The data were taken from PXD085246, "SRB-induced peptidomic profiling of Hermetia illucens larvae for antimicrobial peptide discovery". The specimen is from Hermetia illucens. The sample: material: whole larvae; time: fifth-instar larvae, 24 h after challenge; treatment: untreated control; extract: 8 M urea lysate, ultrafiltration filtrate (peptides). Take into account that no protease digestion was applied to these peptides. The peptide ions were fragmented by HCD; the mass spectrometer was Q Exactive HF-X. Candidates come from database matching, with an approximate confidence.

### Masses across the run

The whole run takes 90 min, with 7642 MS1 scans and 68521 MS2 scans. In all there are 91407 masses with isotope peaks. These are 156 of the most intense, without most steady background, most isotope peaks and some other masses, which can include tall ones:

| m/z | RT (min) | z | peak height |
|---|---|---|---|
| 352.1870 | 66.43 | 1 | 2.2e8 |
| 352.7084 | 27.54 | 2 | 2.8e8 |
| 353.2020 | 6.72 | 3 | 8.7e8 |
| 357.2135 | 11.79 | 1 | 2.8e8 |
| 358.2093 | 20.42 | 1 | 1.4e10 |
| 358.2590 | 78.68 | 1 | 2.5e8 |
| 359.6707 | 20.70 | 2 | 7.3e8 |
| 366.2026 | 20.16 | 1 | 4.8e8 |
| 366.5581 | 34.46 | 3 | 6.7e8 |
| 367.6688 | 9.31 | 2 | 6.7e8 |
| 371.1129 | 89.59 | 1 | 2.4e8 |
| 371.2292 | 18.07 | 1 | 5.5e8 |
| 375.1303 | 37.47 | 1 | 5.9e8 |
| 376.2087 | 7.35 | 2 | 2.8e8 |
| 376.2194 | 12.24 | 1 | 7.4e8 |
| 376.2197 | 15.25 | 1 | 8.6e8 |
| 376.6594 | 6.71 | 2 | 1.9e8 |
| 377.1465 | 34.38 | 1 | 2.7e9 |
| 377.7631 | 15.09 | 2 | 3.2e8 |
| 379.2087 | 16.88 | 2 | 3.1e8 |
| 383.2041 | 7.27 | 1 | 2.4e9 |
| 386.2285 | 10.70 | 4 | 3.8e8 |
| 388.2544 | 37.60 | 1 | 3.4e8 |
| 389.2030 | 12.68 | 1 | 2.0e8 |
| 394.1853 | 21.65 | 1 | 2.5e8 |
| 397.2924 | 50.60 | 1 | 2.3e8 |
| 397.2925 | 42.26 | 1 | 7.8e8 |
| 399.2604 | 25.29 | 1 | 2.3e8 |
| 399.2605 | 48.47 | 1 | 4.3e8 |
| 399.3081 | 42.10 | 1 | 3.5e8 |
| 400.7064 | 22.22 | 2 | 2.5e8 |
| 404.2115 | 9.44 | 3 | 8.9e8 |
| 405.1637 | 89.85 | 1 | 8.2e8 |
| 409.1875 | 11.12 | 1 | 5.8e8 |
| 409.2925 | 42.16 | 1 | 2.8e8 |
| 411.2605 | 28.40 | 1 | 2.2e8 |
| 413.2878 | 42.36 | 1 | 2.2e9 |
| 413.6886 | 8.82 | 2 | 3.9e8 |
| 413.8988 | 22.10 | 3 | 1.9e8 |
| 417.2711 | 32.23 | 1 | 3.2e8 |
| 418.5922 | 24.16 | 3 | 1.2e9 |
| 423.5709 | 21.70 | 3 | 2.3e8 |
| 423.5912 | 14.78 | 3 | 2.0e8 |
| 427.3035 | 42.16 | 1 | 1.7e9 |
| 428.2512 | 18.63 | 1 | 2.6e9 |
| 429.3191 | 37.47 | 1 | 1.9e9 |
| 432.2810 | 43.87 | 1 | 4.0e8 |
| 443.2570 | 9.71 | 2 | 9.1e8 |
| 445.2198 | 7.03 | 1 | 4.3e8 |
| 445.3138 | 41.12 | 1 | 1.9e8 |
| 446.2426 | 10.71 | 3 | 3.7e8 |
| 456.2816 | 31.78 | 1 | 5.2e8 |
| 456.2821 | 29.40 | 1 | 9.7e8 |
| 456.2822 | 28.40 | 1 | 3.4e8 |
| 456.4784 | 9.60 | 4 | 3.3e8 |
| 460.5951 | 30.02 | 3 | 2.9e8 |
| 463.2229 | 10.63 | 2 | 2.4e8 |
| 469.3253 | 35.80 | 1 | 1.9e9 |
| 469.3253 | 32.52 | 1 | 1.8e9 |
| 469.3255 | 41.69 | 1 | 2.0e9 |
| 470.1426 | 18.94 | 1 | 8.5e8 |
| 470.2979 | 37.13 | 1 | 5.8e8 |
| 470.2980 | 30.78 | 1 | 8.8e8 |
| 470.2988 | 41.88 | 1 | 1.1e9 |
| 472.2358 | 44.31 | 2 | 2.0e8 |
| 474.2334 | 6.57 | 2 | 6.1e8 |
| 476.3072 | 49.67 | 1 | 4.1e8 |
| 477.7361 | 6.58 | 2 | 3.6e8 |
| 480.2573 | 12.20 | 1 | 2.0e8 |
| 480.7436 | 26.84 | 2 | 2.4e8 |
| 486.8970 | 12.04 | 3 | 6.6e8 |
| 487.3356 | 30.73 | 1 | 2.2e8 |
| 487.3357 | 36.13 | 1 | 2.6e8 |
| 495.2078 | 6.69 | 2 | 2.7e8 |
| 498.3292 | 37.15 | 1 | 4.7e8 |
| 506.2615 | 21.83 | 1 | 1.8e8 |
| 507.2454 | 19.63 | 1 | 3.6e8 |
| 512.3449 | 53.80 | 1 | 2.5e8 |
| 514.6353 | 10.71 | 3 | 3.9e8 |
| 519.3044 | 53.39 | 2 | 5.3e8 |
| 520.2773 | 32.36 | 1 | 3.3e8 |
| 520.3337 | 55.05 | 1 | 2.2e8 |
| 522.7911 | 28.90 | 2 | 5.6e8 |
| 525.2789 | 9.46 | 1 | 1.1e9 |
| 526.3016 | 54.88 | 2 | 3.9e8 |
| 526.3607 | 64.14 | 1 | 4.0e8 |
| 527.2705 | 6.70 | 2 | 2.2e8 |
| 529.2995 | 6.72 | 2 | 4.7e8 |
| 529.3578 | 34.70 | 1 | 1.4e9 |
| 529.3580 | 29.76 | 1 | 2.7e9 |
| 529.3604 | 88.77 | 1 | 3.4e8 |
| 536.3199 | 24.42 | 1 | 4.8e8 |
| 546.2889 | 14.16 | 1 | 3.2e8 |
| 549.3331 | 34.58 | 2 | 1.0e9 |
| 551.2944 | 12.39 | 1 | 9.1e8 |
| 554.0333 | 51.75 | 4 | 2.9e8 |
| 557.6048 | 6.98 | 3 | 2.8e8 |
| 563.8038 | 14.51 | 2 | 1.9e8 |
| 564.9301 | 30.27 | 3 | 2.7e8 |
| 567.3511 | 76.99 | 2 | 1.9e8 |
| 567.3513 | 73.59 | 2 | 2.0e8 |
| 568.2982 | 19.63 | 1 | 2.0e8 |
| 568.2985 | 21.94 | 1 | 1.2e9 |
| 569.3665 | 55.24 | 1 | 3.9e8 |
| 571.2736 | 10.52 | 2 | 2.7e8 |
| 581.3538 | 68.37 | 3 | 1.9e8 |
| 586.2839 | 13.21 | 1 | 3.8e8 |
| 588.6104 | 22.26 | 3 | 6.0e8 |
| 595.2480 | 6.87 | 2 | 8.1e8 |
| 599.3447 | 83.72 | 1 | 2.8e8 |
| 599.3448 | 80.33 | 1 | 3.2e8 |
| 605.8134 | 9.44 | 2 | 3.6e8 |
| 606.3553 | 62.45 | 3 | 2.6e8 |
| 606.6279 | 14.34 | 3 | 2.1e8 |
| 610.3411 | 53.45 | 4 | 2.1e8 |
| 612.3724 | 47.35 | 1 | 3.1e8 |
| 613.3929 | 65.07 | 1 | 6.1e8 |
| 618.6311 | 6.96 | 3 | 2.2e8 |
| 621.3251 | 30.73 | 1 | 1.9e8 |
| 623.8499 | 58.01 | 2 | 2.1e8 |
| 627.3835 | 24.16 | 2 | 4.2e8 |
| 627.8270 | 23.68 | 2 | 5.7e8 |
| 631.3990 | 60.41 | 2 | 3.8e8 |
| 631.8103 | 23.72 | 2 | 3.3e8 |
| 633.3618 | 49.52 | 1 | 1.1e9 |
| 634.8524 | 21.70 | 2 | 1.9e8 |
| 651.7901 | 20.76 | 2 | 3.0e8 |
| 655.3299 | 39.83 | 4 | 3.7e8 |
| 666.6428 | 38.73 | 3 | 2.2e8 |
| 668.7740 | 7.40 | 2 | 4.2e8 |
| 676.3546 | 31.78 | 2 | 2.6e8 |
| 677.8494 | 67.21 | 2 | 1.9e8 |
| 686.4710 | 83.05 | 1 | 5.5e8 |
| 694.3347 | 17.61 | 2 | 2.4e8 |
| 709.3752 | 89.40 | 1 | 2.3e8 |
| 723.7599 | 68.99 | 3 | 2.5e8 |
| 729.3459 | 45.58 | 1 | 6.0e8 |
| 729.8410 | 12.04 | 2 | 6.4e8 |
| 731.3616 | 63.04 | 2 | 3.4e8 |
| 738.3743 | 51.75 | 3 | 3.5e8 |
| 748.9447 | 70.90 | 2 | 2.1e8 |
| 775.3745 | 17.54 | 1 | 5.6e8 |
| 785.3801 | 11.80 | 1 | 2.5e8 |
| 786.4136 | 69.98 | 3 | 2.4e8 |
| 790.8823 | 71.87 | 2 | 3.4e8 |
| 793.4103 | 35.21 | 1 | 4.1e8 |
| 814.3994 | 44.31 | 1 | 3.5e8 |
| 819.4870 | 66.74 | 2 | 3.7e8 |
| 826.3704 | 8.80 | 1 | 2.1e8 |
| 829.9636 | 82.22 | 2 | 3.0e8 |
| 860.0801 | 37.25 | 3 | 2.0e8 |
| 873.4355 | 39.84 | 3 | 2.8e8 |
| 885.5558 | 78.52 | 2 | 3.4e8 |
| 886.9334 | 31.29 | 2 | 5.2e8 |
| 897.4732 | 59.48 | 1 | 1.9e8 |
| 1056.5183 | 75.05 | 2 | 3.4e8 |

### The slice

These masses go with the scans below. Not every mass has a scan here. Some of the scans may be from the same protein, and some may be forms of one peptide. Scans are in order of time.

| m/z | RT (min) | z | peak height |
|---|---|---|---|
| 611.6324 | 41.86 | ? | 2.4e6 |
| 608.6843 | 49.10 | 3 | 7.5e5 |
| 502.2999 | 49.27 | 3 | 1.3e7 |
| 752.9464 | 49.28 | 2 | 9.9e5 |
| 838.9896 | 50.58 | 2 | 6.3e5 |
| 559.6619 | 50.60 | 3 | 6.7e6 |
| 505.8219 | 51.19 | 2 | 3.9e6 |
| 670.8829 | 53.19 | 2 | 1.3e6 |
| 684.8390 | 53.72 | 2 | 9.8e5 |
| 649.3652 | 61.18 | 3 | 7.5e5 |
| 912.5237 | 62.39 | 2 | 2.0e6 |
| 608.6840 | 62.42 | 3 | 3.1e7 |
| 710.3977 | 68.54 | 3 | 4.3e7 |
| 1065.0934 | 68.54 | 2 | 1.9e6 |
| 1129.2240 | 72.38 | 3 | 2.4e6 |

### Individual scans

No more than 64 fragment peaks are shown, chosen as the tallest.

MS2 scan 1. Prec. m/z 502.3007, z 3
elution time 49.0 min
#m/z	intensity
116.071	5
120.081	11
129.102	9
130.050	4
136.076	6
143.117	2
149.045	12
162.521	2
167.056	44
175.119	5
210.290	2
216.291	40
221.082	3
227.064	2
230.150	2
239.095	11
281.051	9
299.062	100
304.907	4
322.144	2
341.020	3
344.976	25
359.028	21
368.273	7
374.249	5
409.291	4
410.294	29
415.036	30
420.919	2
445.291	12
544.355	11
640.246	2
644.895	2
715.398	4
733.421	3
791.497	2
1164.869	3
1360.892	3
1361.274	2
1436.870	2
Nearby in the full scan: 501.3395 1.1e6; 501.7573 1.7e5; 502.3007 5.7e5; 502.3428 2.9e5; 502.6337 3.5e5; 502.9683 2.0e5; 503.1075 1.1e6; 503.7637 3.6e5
Peptide call: [+42.0106]-SSITKGVFVVAAKR
Confidence in the match: 0.90
Other possibilities: n/a
Source protein: Mitochondrial 3-ketoacyl-coa thiolase (HERILL_LOCUS14965, A0A7R8V5Q8)
Labelled peaks: y1 +R = 175.119, y3 +AK = 374.249, y4 +A = 445.291, y5 +V = 544.355, b1 +[+42.0106]-S = 130.050, b7 = 715.398, immonium F = 120.081

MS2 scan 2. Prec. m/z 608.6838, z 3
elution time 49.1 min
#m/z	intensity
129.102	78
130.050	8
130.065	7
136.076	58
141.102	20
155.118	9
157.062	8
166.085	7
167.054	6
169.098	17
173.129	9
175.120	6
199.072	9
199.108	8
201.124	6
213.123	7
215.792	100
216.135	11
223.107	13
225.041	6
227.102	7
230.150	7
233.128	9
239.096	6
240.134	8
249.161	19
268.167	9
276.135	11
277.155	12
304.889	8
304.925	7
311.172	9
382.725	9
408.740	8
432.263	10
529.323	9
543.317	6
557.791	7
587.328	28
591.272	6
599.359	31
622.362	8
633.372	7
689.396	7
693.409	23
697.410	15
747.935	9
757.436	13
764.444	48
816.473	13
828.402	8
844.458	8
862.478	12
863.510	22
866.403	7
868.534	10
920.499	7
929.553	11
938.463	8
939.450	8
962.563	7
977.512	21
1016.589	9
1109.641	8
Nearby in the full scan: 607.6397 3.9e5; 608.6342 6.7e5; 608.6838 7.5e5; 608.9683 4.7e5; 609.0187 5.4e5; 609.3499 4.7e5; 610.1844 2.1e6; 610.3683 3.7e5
Relative to scan 1, the neutral mass is about 319.15 Da heavier. The peaks in common include scan 1's b1. Moved by the same mass: scan 1's y3 to 693.409 (y6 here), y4 to 764.444 (y7 here), y5 to 863.510 (y8 here).
Peptide call: [+42.0106]-SSITKGVFVVAAKRTAF
Confidence in the match: 0.99
Other possibilities: n/a
Source protein: Mitochondrial 3-ketoacyl-coa thiolase (HERILL_LOCUS14965, A0A7R8V5Q8)
Labelled peaks: y1 +F = 166.085, y5 = 622.362, y6 +A = 693.409, y7 +A = 764.444, y7^2 = 382.725, y8 +V = 863.510, y8^2 = 432.263, y9 +V = 962.563, y10 +F = 1109.641, y12^2 +GV = 633.372, y13^2 +K = 697.410, y14^2 +T = 747.935, b1 +[+42.0106]-S = 130.050, b8 = 862.478, b2-H2O = 199.072, b8-H2O = 844.458

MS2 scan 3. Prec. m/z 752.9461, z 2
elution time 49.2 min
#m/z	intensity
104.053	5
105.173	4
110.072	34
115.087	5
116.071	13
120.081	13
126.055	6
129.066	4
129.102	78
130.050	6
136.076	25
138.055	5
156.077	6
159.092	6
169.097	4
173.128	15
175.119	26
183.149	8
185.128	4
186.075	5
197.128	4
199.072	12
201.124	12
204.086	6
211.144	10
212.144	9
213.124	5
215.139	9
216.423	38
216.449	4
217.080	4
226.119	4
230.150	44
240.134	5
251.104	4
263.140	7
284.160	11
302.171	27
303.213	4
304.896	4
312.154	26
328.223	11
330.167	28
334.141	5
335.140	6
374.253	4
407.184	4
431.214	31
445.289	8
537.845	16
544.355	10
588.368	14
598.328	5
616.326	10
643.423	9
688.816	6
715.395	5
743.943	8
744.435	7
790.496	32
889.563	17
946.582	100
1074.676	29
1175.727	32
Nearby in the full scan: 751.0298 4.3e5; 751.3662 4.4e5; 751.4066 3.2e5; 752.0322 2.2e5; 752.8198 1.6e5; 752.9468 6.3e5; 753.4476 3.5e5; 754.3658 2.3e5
Same neutral mass as scan 1, at another charge and at about the same time. The peaks in common include that scan's b1, b7, y1, y3, y4 and y5.
Peptide call: [+42.0106]-SSITKGVFVVAAKR
Confidence in the match: 0.99
Other possibilities: n/a
Source protein: Mitochondrial 3-ketoacyl-coa thiolase (HERILL_LOCUS14965, A0A7R8V5Q8)
Labelled peaks: y1 +R = 175.119, y2 +K = 303.213, y3 +A = 374.253, y4 +A = 445.289, y5 +V = 544.355, y6 +V = 643.423, y7 +F = 790.496, y8 +V = 889.563, y9 +G = 946.582, y10 +K = 1074.676, y10^2 = 537.845, y11 +T = 1175.727, y11^2 = 588.368, b1 +[+42.0106]-S = 130.050, b2 +S = 217.080, b3 +I = 330.167, b4 +T = 431.214, b6 +KG = 616.326, b7 +V = 715.395, b2-H2O = 199.072, b3-H2O = 312.154, b6-H2O = 598.328, a3 = 302.171, precursor-H2O^2 = 743.943, precursor-NH3^2 = 744.435, internal SI-CO = 173.128, internal IT-H2O = 197.128, internal SI = 201.124, internal IT = 215.139, internal TK = 230.150, immonium F = 120.081

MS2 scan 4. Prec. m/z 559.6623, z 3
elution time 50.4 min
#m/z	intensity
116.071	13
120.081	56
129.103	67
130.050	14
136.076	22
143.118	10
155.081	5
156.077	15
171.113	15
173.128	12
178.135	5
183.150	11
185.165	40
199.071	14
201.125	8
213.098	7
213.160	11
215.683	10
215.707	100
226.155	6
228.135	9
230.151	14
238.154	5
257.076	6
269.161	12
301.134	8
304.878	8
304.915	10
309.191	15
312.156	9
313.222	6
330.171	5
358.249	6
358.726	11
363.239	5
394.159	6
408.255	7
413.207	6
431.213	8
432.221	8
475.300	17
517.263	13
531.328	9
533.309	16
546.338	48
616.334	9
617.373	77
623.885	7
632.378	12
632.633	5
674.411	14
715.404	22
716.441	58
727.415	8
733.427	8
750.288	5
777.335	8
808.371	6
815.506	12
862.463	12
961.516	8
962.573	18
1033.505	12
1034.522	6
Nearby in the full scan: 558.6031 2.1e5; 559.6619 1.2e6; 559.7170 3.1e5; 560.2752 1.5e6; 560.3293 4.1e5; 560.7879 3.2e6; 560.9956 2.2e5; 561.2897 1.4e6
Against scan 2, this peptide measures about 147.06 Da lighter. Shared peaks include scan 2's b1 and b8. Shifted by that mass, divided by the ion's charge: that scan's y5 to 475.300 (y4 here), y6 to 546.338 (y5 here), y7 to 617.373 (y6 here), y7^2 to 309.191 (y6^2 here), y8 to 716.441 (y7 here).
Peptide call: [+42.0106]-SSITKGVFVVAAKRTA
Confidence in the match: 0.99
Other possibilities: n/a
Source protein: Mitochondrial 3-ketoacyl-coa thiolase (HERILL_LOCUS14965, A0A7R8V5Q8)
Labelled peaks: y4 = 475.300, y4^2 = 238.154, y5 +A = 546.338, y6 +A = 617.373, y6^2 = 309.191, y7 +V = 716.441, y7^2 = 358.726, y8 +V = 815.506, y8^2 = 408.255, y9 +F = 962.573, y10^2 +V = 531.328, y12^2 +KG = 623.885, y13^2 +T = 674.411, b1 +[+42.0106]-S = 130.050, b3 +SI = 330.171, b4 +T = 431.213, b6 +KG = 616.334, b7 +V = 715.404, b8 +F = 862.463, b2-H2O = 199.071, b3-H2O = 312.156, b4-H2O = 413.207, internal VA-CO = 143.118, internal VA = 171.113, internal SI-CO = 173.128, internal SI = 201.125, internal TK = 230.151, immonium F = 120.081

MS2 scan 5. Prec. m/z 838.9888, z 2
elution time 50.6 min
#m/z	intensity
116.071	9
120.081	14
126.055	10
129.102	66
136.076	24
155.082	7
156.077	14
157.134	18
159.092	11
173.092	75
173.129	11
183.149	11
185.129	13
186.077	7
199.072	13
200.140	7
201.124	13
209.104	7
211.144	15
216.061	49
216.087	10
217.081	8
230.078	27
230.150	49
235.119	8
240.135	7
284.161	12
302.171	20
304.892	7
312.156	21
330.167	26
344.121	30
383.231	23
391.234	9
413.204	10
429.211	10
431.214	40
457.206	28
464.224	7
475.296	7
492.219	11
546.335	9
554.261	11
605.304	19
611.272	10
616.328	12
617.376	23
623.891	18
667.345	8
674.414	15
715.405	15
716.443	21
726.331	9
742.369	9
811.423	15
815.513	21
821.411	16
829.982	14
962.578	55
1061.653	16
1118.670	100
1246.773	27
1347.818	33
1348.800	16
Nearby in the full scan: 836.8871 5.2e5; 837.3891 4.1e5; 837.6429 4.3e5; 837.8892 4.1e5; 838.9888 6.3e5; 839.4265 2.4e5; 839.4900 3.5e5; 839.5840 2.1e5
The same neutral mass as scan 4, in a different charge state and at about the same time. Shared peaks include that scan's y4, y5, y6, y7, y8, y9, y12^2 and y13^2.
Peptide call: [+42.0106]-SSITKGVFVVAAKRTA
Confidence in the match: 0.99
Other possibilities: n/a
Source protein: Mitochondrial 3-ketoacyl-coa thiolase (HERILL_LOCUS14965, A0A7R8V5Q8)
Labelled peaks: y4 = 475.296, y5 +A = 546.335, y6 +A = 617.376, y7 +V = 716.443, y8 +V = 815.513, y9 +F = 962.578, y10 +V = 1061.653, y11 +G = 1118.670, y12 +K = 1246.773, y12^2 = 623.891, y13 +T = 1347.818, y13^2 = 674.414, b2 +[+42.0106]-SS = 217.081, b3 +I = 330.167, b4 +T = 431.214, b6 +KG = 616.328, b7 +V = 715.405, y2-H2O = 173.092, b2-H2O = 199.072, b3-H2O = 312.156, b4-H2O = 413.204, a3 = 302.171, precursor-H2O^2 = 829.982, internal SI-CO = 173.129, internal AK = 200.140, internal SI = 201.124, internal TK = 230.150, immonium F = 120.081

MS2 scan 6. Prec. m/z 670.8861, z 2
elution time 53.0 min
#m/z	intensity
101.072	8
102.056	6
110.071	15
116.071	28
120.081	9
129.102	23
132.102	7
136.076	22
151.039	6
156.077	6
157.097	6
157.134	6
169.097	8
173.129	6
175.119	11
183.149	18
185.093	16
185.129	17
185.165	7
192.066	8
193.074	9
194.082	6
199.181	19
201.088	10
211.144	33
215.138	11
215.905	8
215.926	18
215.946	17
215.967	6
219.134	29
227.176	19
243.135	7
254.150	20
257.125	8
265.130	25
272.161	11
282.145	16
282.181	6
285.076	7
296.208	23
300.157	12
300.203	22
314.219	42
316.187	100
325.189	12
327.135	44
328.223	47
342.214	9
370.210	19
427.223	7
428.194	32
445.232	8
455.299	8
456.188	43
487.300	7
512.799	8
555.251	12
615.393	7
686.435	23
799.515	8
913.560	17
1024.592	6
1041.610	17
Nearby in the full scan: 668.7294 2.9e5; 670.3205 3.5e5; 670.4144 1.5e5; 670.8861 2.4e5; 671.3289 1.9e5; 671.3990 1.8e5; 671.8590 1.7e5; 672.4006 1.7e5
Peptide call: [+42.0106]-ASVQNIAKQALR
Confidence in the match: 0.99
Other possibilities: n/a
Source protein: 5-formyltetrahydrofolate cyclo-ligase (HERILL_LOCUS14960, A0A7R8V4B7)
Labelled peaks: y1 +R = 175.119, y4 +QAL = 487.300, y5 +K = 615.393, y6 +A = 686.435, y7 +I = 799.515, y8 +N = 913.560, y9 +Q = 1041.610, b2 +[+42.0106]-AS = 201.088, b3 +V = 300.157, y3-NH3 = 342.214, y9-NH3 = 1024.592, y9-NH3^2 = 512.799, b3-H2O = 282.145, a3 = 272.161, immonium Q = 101.072

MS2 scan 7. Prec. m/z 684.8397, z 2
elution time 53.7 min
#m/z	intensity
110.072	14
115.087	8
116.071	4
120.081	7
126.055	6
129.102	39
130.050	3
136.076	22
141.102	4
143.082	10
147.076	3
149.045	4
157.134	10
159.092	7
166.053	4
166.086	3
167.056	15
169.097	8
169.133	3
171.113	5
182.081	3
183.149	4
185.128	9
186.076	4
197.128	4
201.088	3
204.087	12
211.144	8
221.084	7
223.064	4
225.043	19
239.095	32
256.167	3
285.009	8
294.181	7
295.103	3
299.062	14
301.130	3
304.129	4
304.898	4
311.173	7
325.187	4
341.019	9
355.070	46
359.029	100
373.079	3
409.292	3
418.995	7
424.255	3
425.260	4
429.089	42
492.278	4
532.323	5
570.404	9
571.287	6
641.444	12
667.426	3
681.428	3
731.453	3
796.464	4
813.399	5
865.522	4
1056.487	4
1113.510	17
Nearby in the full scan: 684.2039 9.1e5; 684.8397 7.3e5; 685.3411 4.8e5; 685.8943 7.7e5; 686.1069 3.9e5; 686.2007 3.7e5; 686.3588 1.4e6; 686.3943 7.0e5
Peptide call: AAIGGWNQGGYKF
Confidence in the match: 0.99
Other possibilities: n/a
Source protein: GH18 domain-containing protein (HERILL_LOCUS2391, A0A7R8UE74)
Labelled peaks: y1 +F = 166.086, y2 +K = 294.181, y5 +GGY = 571.287, y7 +NQ = 813.399, y9 +GW = 1056.487, y10 +G = 1113.510, b2 +AA = 143.082, b3 +I = 256.167, a2 = 115.087, immonium F = 120.081, immonium Y = 136.076, immonium W = 159.092

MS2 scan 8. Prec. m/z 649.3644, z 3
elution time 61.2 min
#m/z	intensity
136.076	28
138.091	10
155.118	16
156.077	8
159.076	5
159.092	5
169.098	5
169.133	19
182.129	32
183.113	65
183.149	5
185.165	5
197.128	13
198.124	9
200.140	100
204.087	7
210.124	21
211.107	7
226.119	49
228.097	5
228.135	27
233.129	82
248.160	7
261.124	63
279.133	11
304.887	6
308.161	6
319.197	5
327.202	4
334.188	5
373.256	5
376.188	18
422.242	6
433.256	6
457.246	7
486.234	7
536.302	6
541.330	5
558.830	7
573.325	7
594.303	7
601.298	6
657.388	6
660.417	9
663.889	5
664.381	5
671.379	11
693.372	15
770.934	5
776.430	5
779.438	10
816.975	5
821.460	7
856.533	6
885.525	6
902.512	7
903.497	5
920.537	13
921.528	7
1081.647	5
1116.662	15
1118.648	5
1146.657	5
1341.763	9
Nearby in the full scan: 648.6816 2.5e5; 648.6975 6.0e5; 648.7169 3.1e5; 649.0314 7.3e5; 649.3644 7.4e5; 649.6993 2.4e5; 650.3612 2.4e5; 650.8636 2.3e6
Peptide call: PYPVHVKVPVHVPHPFP
Confidence in the match: 0.90
Other possibilities: n/a
Source protein: Uncharacterized protein (HERILL_LOCUS9285, A0A7R8UV77)
Labelled peaks: b2 +PY = 261.124, b4 +PV = 457.246, b5 +H = 594.303, b6 +V = 693.372, b7 +K = 821.460, b8 +V = 920.537, b10 +PV = 1116.662, b10^2 = 558.830, b8-NH3 = 903.497, a2 = 233.129, internal PVH = 334.188, internal PVHV = 433.256, internal PVHVKV = 660.417, immonium Y = 136.076

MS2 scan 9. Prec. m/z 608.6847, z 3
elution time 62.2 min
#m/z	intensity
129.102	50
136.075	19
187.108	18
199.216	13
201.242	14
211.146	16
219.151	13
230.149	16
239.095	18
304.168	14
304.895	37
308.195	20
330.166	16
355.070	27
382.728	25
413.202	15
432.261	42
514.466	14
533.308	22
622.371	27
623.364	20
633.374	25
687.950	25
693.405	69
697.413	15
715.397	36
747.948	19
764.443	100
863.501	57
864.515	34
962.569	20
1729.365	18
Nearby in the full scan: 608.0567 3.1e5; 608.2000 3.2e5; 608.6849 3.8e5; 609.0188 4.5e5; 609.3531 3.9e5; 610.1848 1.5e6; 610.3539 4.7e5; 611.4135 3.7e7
Same precursor as scan 2, but 13 min later. Shared peaks include that scan's y7, y7^2, y8, y8^2, y9, y12^2, y13^2 and y14^2.
Peptide call: [+42.0106]-SSITKGVFVVAAKRTAF
Confidence in the match: 0.99
Other possibilities: n/a
Source protein: Mitochondrial 3-ketoacyl-coa thiolase (HERILL_LOCUS14965, A0A7R8V5Q8)
Labelled peaks: y5 = 622.371, y6 +A = 693.405, y7 +A = 764.443, y7^2 = 382.728, y8 +V = 863.501, y8^2 = 432.261, y9 +V = 962.569, y12^2 +GVF = 633.374, y13^2 +K = 697.413, y14^2 +T = 747.948, b3 +[+42.0106]-SSI = 330.166, b7 = 715.397, b4-H2O = 413.202, internal TK = 230.149, internal GVF = 304.168

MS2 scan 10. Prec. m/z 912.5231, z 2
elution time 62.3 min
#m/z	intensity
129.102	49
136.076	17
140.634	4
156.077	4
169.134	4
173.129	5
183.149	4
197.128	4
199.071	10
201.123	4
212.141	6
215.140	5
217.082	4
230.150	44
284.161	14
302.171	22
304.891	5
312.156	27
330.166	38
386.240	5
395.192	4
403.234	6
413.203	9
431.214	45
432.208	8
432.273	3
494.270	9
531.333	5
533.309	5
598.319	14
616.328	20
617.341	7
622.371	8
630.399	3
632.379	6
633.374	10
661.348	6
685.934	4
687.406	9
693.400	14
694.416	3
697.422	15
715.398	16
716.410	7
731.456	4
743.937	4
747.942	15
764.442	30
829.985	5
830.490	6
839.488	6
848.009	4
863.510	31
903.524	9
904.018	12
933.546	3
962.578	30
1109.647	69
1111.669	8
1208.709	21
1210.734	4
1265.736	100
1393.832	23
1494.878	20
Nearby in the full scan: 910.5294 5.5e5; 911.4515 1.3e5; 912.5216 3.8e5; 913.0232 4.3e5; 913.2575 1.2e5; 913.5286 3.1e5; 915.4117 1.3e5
Same neutral mass as scan 9, at another charge and at about the same time. Recurring here: scan 9's y5, y6, y7, y8, y9, y12^2, y13^2 and y14^2.
Peptide call: [+42.0106]-SSITKGVFVVAAKRTAF
Confidence in the match: 0.99
Other possibilities: n/a
Source protein: Mitochondrial 3-ketoacyl-coa thiolase (HERILL_LOCUS14965, A0A7R8V5Q8)
Labelled peaks: y4 = 494.270, y5 +K = 622.371, y6 +A = 693.400, y7 +A = 764.442, y8 +V = 863.510, y9 +V = 962.578, y10 +F = 1109.647, y11 +V = 1208.709, y12 +G = 1265.736, y12^2 = 633.374, y13 +K = 1393.832, y13^2 = 697.422, y14 +T = 1494.878, y14^2 = 747.942, y16^2 +SI = 848.009, b2 +[+42.0106]-SS = 217.082, b3 +I = 330.166, b4 +T = 431.214, b6 +KG = 616.328, b7 +V = 715.398, b14^2 = 743.937, b16^2 +TA = 829.985, y16-NH3^2 = 839.488, b2-H2O = 199.071, b3-H2O = 312.156, b4-H2O = 413.203, b6-H2O = 598.319, a3 = 302.171, a7 = 687.406, precursor-H2O^2 = 903.524, precursor-NH3^2 = 904.018, internal SI-CO = 173.129, internal IT-H2O = 197.128, internal SI = 201.123, internal TK-H2O = 212.141, internal IT = 215.140, internal TK = 230.150, internal TKGV = 386.240, internal GVFV = 403.234, b16^2+i = 830.490

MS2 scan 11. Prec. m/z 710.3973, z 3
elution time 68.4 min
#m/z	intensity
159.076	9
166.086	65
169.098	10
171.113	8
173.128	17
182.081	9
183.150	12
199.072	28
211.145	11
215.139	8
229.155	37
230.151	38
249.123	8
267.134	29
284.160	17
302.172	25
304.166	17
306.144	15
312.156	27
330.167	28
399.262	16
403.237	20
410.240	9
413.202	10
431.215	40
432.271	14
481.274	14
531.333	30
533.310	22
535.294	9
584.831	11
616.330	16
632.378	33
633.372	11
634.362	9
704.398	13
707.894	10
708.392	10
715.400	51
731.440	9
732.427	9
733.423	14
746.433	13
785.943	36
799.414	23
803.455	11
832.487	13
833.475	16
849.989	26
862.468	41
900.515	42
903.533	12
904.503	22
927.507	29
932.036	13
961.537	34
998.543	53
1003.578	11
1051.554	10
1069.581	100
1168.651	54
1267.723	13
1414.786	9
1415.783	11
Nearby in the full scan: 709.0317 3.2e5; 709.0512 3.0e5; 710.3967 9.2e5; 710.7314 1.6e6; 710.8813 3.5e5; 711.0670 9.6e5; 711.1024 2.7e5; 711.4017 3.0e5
Compared with scan 9, the neutral mass is about 305.14 Da heavier. Recurring here: that scan's b3 and b7. Shifted by that mass, divided by the ion's charge: that scan's y5 to 927.507 (y8 here), y6 to 998.543 (y9 here), y7 to 1069.581 (y10 here), y7^2 to 535.294 (y10^2 here), y8 to 1168.651 (y11 here).
Peptide call: [+42.0106]-SSITKGVFVVAAKRTAFGTF
Confidence in the match: 0.99
Other possibilities: n/a
Source protein: Mitochondrial 3-ketoacyl-coa thiolase (HERILL_LOCUS14965, A0A7R8V5Q8)
Labelled peaks: y1 +F = 166.086, y2 +T = 267.134, y7 = 799.414, y8 +K = 927.507, y9 +A = 998.543, y10 +A = 1069.581, y10^2 = 535.294, y11 +V = 1168.651, y11^2 = 584.831, y12 +V = 1267.723, y12^2 = 634.362, y13 +F = 1414.786, y13^2 = 707.894, y15^2 +GV = 785.943, y16^2 +K = 849.989, y17^2 +T = 900.515, b3 +[+42.0106]-SSI = 330.167, b4 +T = 431.215, b6 +KG = 616.330, b7 +V = 715.400, b8 +F = 862.468, b9 +V = 961.537, b9^2 = 481.274, b18^2 = 932.036, y2-H2O = 249.123, y3-H2O = 306.144, b2-H2O = 199.072, b3-H2O = 312.156, b4-H2O = 413.202, a3 = 302.172, precursor-H2O^3 = 704.398, internal GT = 159.076, internal VA = 171.113, internal IT = 215.139, internal TK = 230.151, internal GVF = 304.166, internal GVFV = 403.237, y13^2+i = 708.392, y13+i = 1415.783

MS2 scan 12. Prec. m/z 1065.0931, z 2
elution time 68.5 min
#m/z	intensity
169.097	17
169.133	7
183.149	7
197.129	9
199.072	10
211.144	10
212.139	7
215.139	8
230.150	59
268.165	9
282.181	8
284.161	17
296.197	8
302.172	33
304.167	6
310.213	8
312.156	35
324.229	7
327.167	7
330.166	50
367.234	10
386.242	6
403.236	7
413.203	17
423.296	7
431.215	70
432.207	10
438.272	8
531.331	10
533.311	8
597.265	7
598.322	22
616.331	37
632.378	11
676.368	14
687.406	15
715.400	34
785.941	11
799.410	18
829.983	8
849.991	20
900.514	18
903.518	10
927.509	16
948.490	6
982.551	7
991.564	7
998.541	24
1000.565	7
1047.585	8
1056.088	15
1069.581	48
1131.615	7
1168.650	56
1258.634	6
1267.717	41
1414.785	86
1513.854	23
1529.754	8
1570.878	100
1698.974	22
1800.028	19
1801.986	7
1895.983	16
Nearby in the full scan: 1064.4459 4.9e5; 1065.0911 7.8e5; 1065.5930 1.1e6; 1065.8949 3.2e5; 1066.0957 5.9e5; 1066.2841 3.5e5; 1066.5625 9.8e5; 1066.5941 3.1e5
Same neutral mass as scan 11, at another charge and at about the same time. Shared peaks include scan 11's y9, y10, y11, y12, y13, y15^2, y16^2 and y17^2.
Peptide call: [+42.0106]-SSITKGVFVVAAKRTAFGTF
Confidence in the match: 0.99
Other possibilities: n/a
Source protein: Mitochondrial 3-ketoacyl-coa thiolase (HERILL_LOCUS14965, A0A7R8V5Q8)
Labelled peaks: y7 = 799.410, y8 +K = 927.509, y9 +A = 998.541, y10 +A = 1069.581, y11 +V = 1168.650, y12 +V = 1267.717, y13 +F = 1414.785, y14 +V = 1513.854, y15 +G = 1570.878, y15^2 = 785.941, y16 +K = 1698.974, y16^2 = 849.991, y17 +T = 1800.028, y17^2 = 900.514, y19^2 +SI = 1000.565, b3 +[+42.0106]-SSI = 330.166, b4 +T = 431.215, b6 +KG = 616.331, b7 +V = 715.400, b16^2 = 829.983, b17^2 +F = 903.518, b19^2 +GT = 982.551, y19-H2O^2 = 991.564, b2-H2O = 199.072, b3-H2O = 312.156, b4-H2O = 413.203, b6-H2O = 598.322, a3 = 302.172, a7 = 687.406, precursor-H2O^2 = 1056.088, internal IT-H2O = 197.129, internal TK-H2O = 212.139, internal IT = 215.139, internal TK = 230.150, internal GVF = 304.167, internal TKGV = 386.242, internal GVFV = 403.236

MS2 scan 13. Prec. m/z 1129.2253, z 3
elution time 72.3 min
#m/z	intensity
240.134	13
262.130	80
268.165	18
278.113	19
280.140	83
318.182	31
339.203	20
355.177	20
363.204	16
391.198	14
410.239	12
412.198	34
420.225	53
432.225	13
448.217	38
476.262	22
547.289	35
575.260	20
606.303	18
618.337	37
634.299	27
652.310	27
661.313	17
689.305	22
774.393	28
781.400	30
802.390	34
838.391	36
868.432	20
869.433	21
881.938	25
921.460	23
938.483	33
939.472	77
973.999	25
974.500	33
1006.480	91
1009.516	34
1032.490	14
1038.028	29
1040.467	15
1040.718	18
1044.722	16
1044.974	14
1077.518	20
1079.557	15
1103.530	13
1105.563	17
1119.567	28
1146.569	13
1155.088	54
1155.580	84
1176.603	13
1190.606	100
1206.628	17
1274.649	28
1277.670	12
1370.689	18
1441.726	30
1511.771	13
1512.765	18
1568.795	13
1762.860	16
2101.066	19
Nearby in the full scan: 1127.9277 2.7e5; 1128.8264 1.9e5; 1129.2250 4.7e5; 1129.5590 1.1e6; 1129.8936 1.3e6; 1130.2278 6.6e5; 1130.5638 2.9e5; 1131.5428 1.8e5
Peptide call: unassigned

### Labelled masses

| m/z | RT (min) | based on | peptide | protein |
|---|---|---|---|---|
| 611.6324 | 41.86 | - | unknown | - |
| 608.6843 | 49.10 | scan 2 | [+42.0106]-SSITKGVFVVAAKRTAF | Mitochondrial 3-ketoacyl-coa thiolase (A0A7R8V5Q8) |
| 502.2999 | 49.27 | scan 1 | [+42.0106]-SSITKGVFVVAAKR | Mitochondrial 3-ketoacyl-coa thiolase (A0A7R8V5Q8) |
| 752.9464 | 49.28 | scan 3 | [+42.0106]-SSITKGVFVVAAKR | Mitochondrial 3-ketoacyl-coa thiolase (A0A7R8V5Q8) |
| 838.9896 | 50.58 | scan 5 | [+42.0106]-SSITKGVFVVAAKRTA | Mitochondrial 3-ketoacyl-coa thiolase (A0A7R8V5Q8) |
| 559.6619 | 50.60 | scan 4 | [+42.0106]-SSITKGVFVVAAKRTA | Mitochondrial 3-ketoacyl-coa thiolase (A0A7R8V5Q8) |
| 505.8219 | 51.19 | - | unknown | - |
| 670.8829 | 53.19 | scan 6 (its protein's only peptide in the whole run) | [+42.0106]-ASVQNIAKQALR | 5-formyltetrahydrofolate cyclo-ligase (A0A7R8V4B7) (rests on one peptide) |
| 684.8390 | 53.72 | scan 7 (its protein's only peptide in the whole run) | AAIGGWNQGGYKF | GH18 domain-containing protein (A0A7R8UE74) (rests on one peptide) |
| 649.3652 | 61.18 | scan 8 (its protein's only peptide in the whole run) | PYPVHVKVPVHVPHPFP | Uncharacterized protein (A0A7R8UV77) (rests on one peptide) |
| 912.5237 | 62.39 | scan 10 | [+42.0106]-SSITKGVFVVAAKRTAF | Mitochondrial 3-ketoacyl-coa thiolase (A0A7R8V5Q8) |
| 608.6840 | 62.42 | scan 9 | [+42.0106]-SSITKGVFVVAAKRTAF | Mitochondrial 3-ketoacyl-coa thiolase (A0A7R8V5Q8) |
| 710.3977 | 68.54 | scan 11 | [+42.0106]-SSITKGVFVVAAKRTAFGTF | Mitochondrial 3-ketoacyl-coa thiolase (A0A7R8V5Q8) |
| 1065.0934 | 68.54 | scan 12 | [+42.0106]-SSITKGVFVVAAKRTAFGTF | Mitochondrial 3-ketoacyl-coa thiolase (A0A7R8V5Q8) |
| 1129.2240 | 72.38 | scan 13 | unknown | - |

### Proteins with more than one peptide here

- Scans 1, 2, 3, 4, 5, 9, 10, 11 and 12: 4 peptides of Mitochondrial 3-ketoacyl-coa thiolase (HERILL_LOCUS14965, A0A7R8V5Q8). These scans cover residues 2-21 of its 398 residues.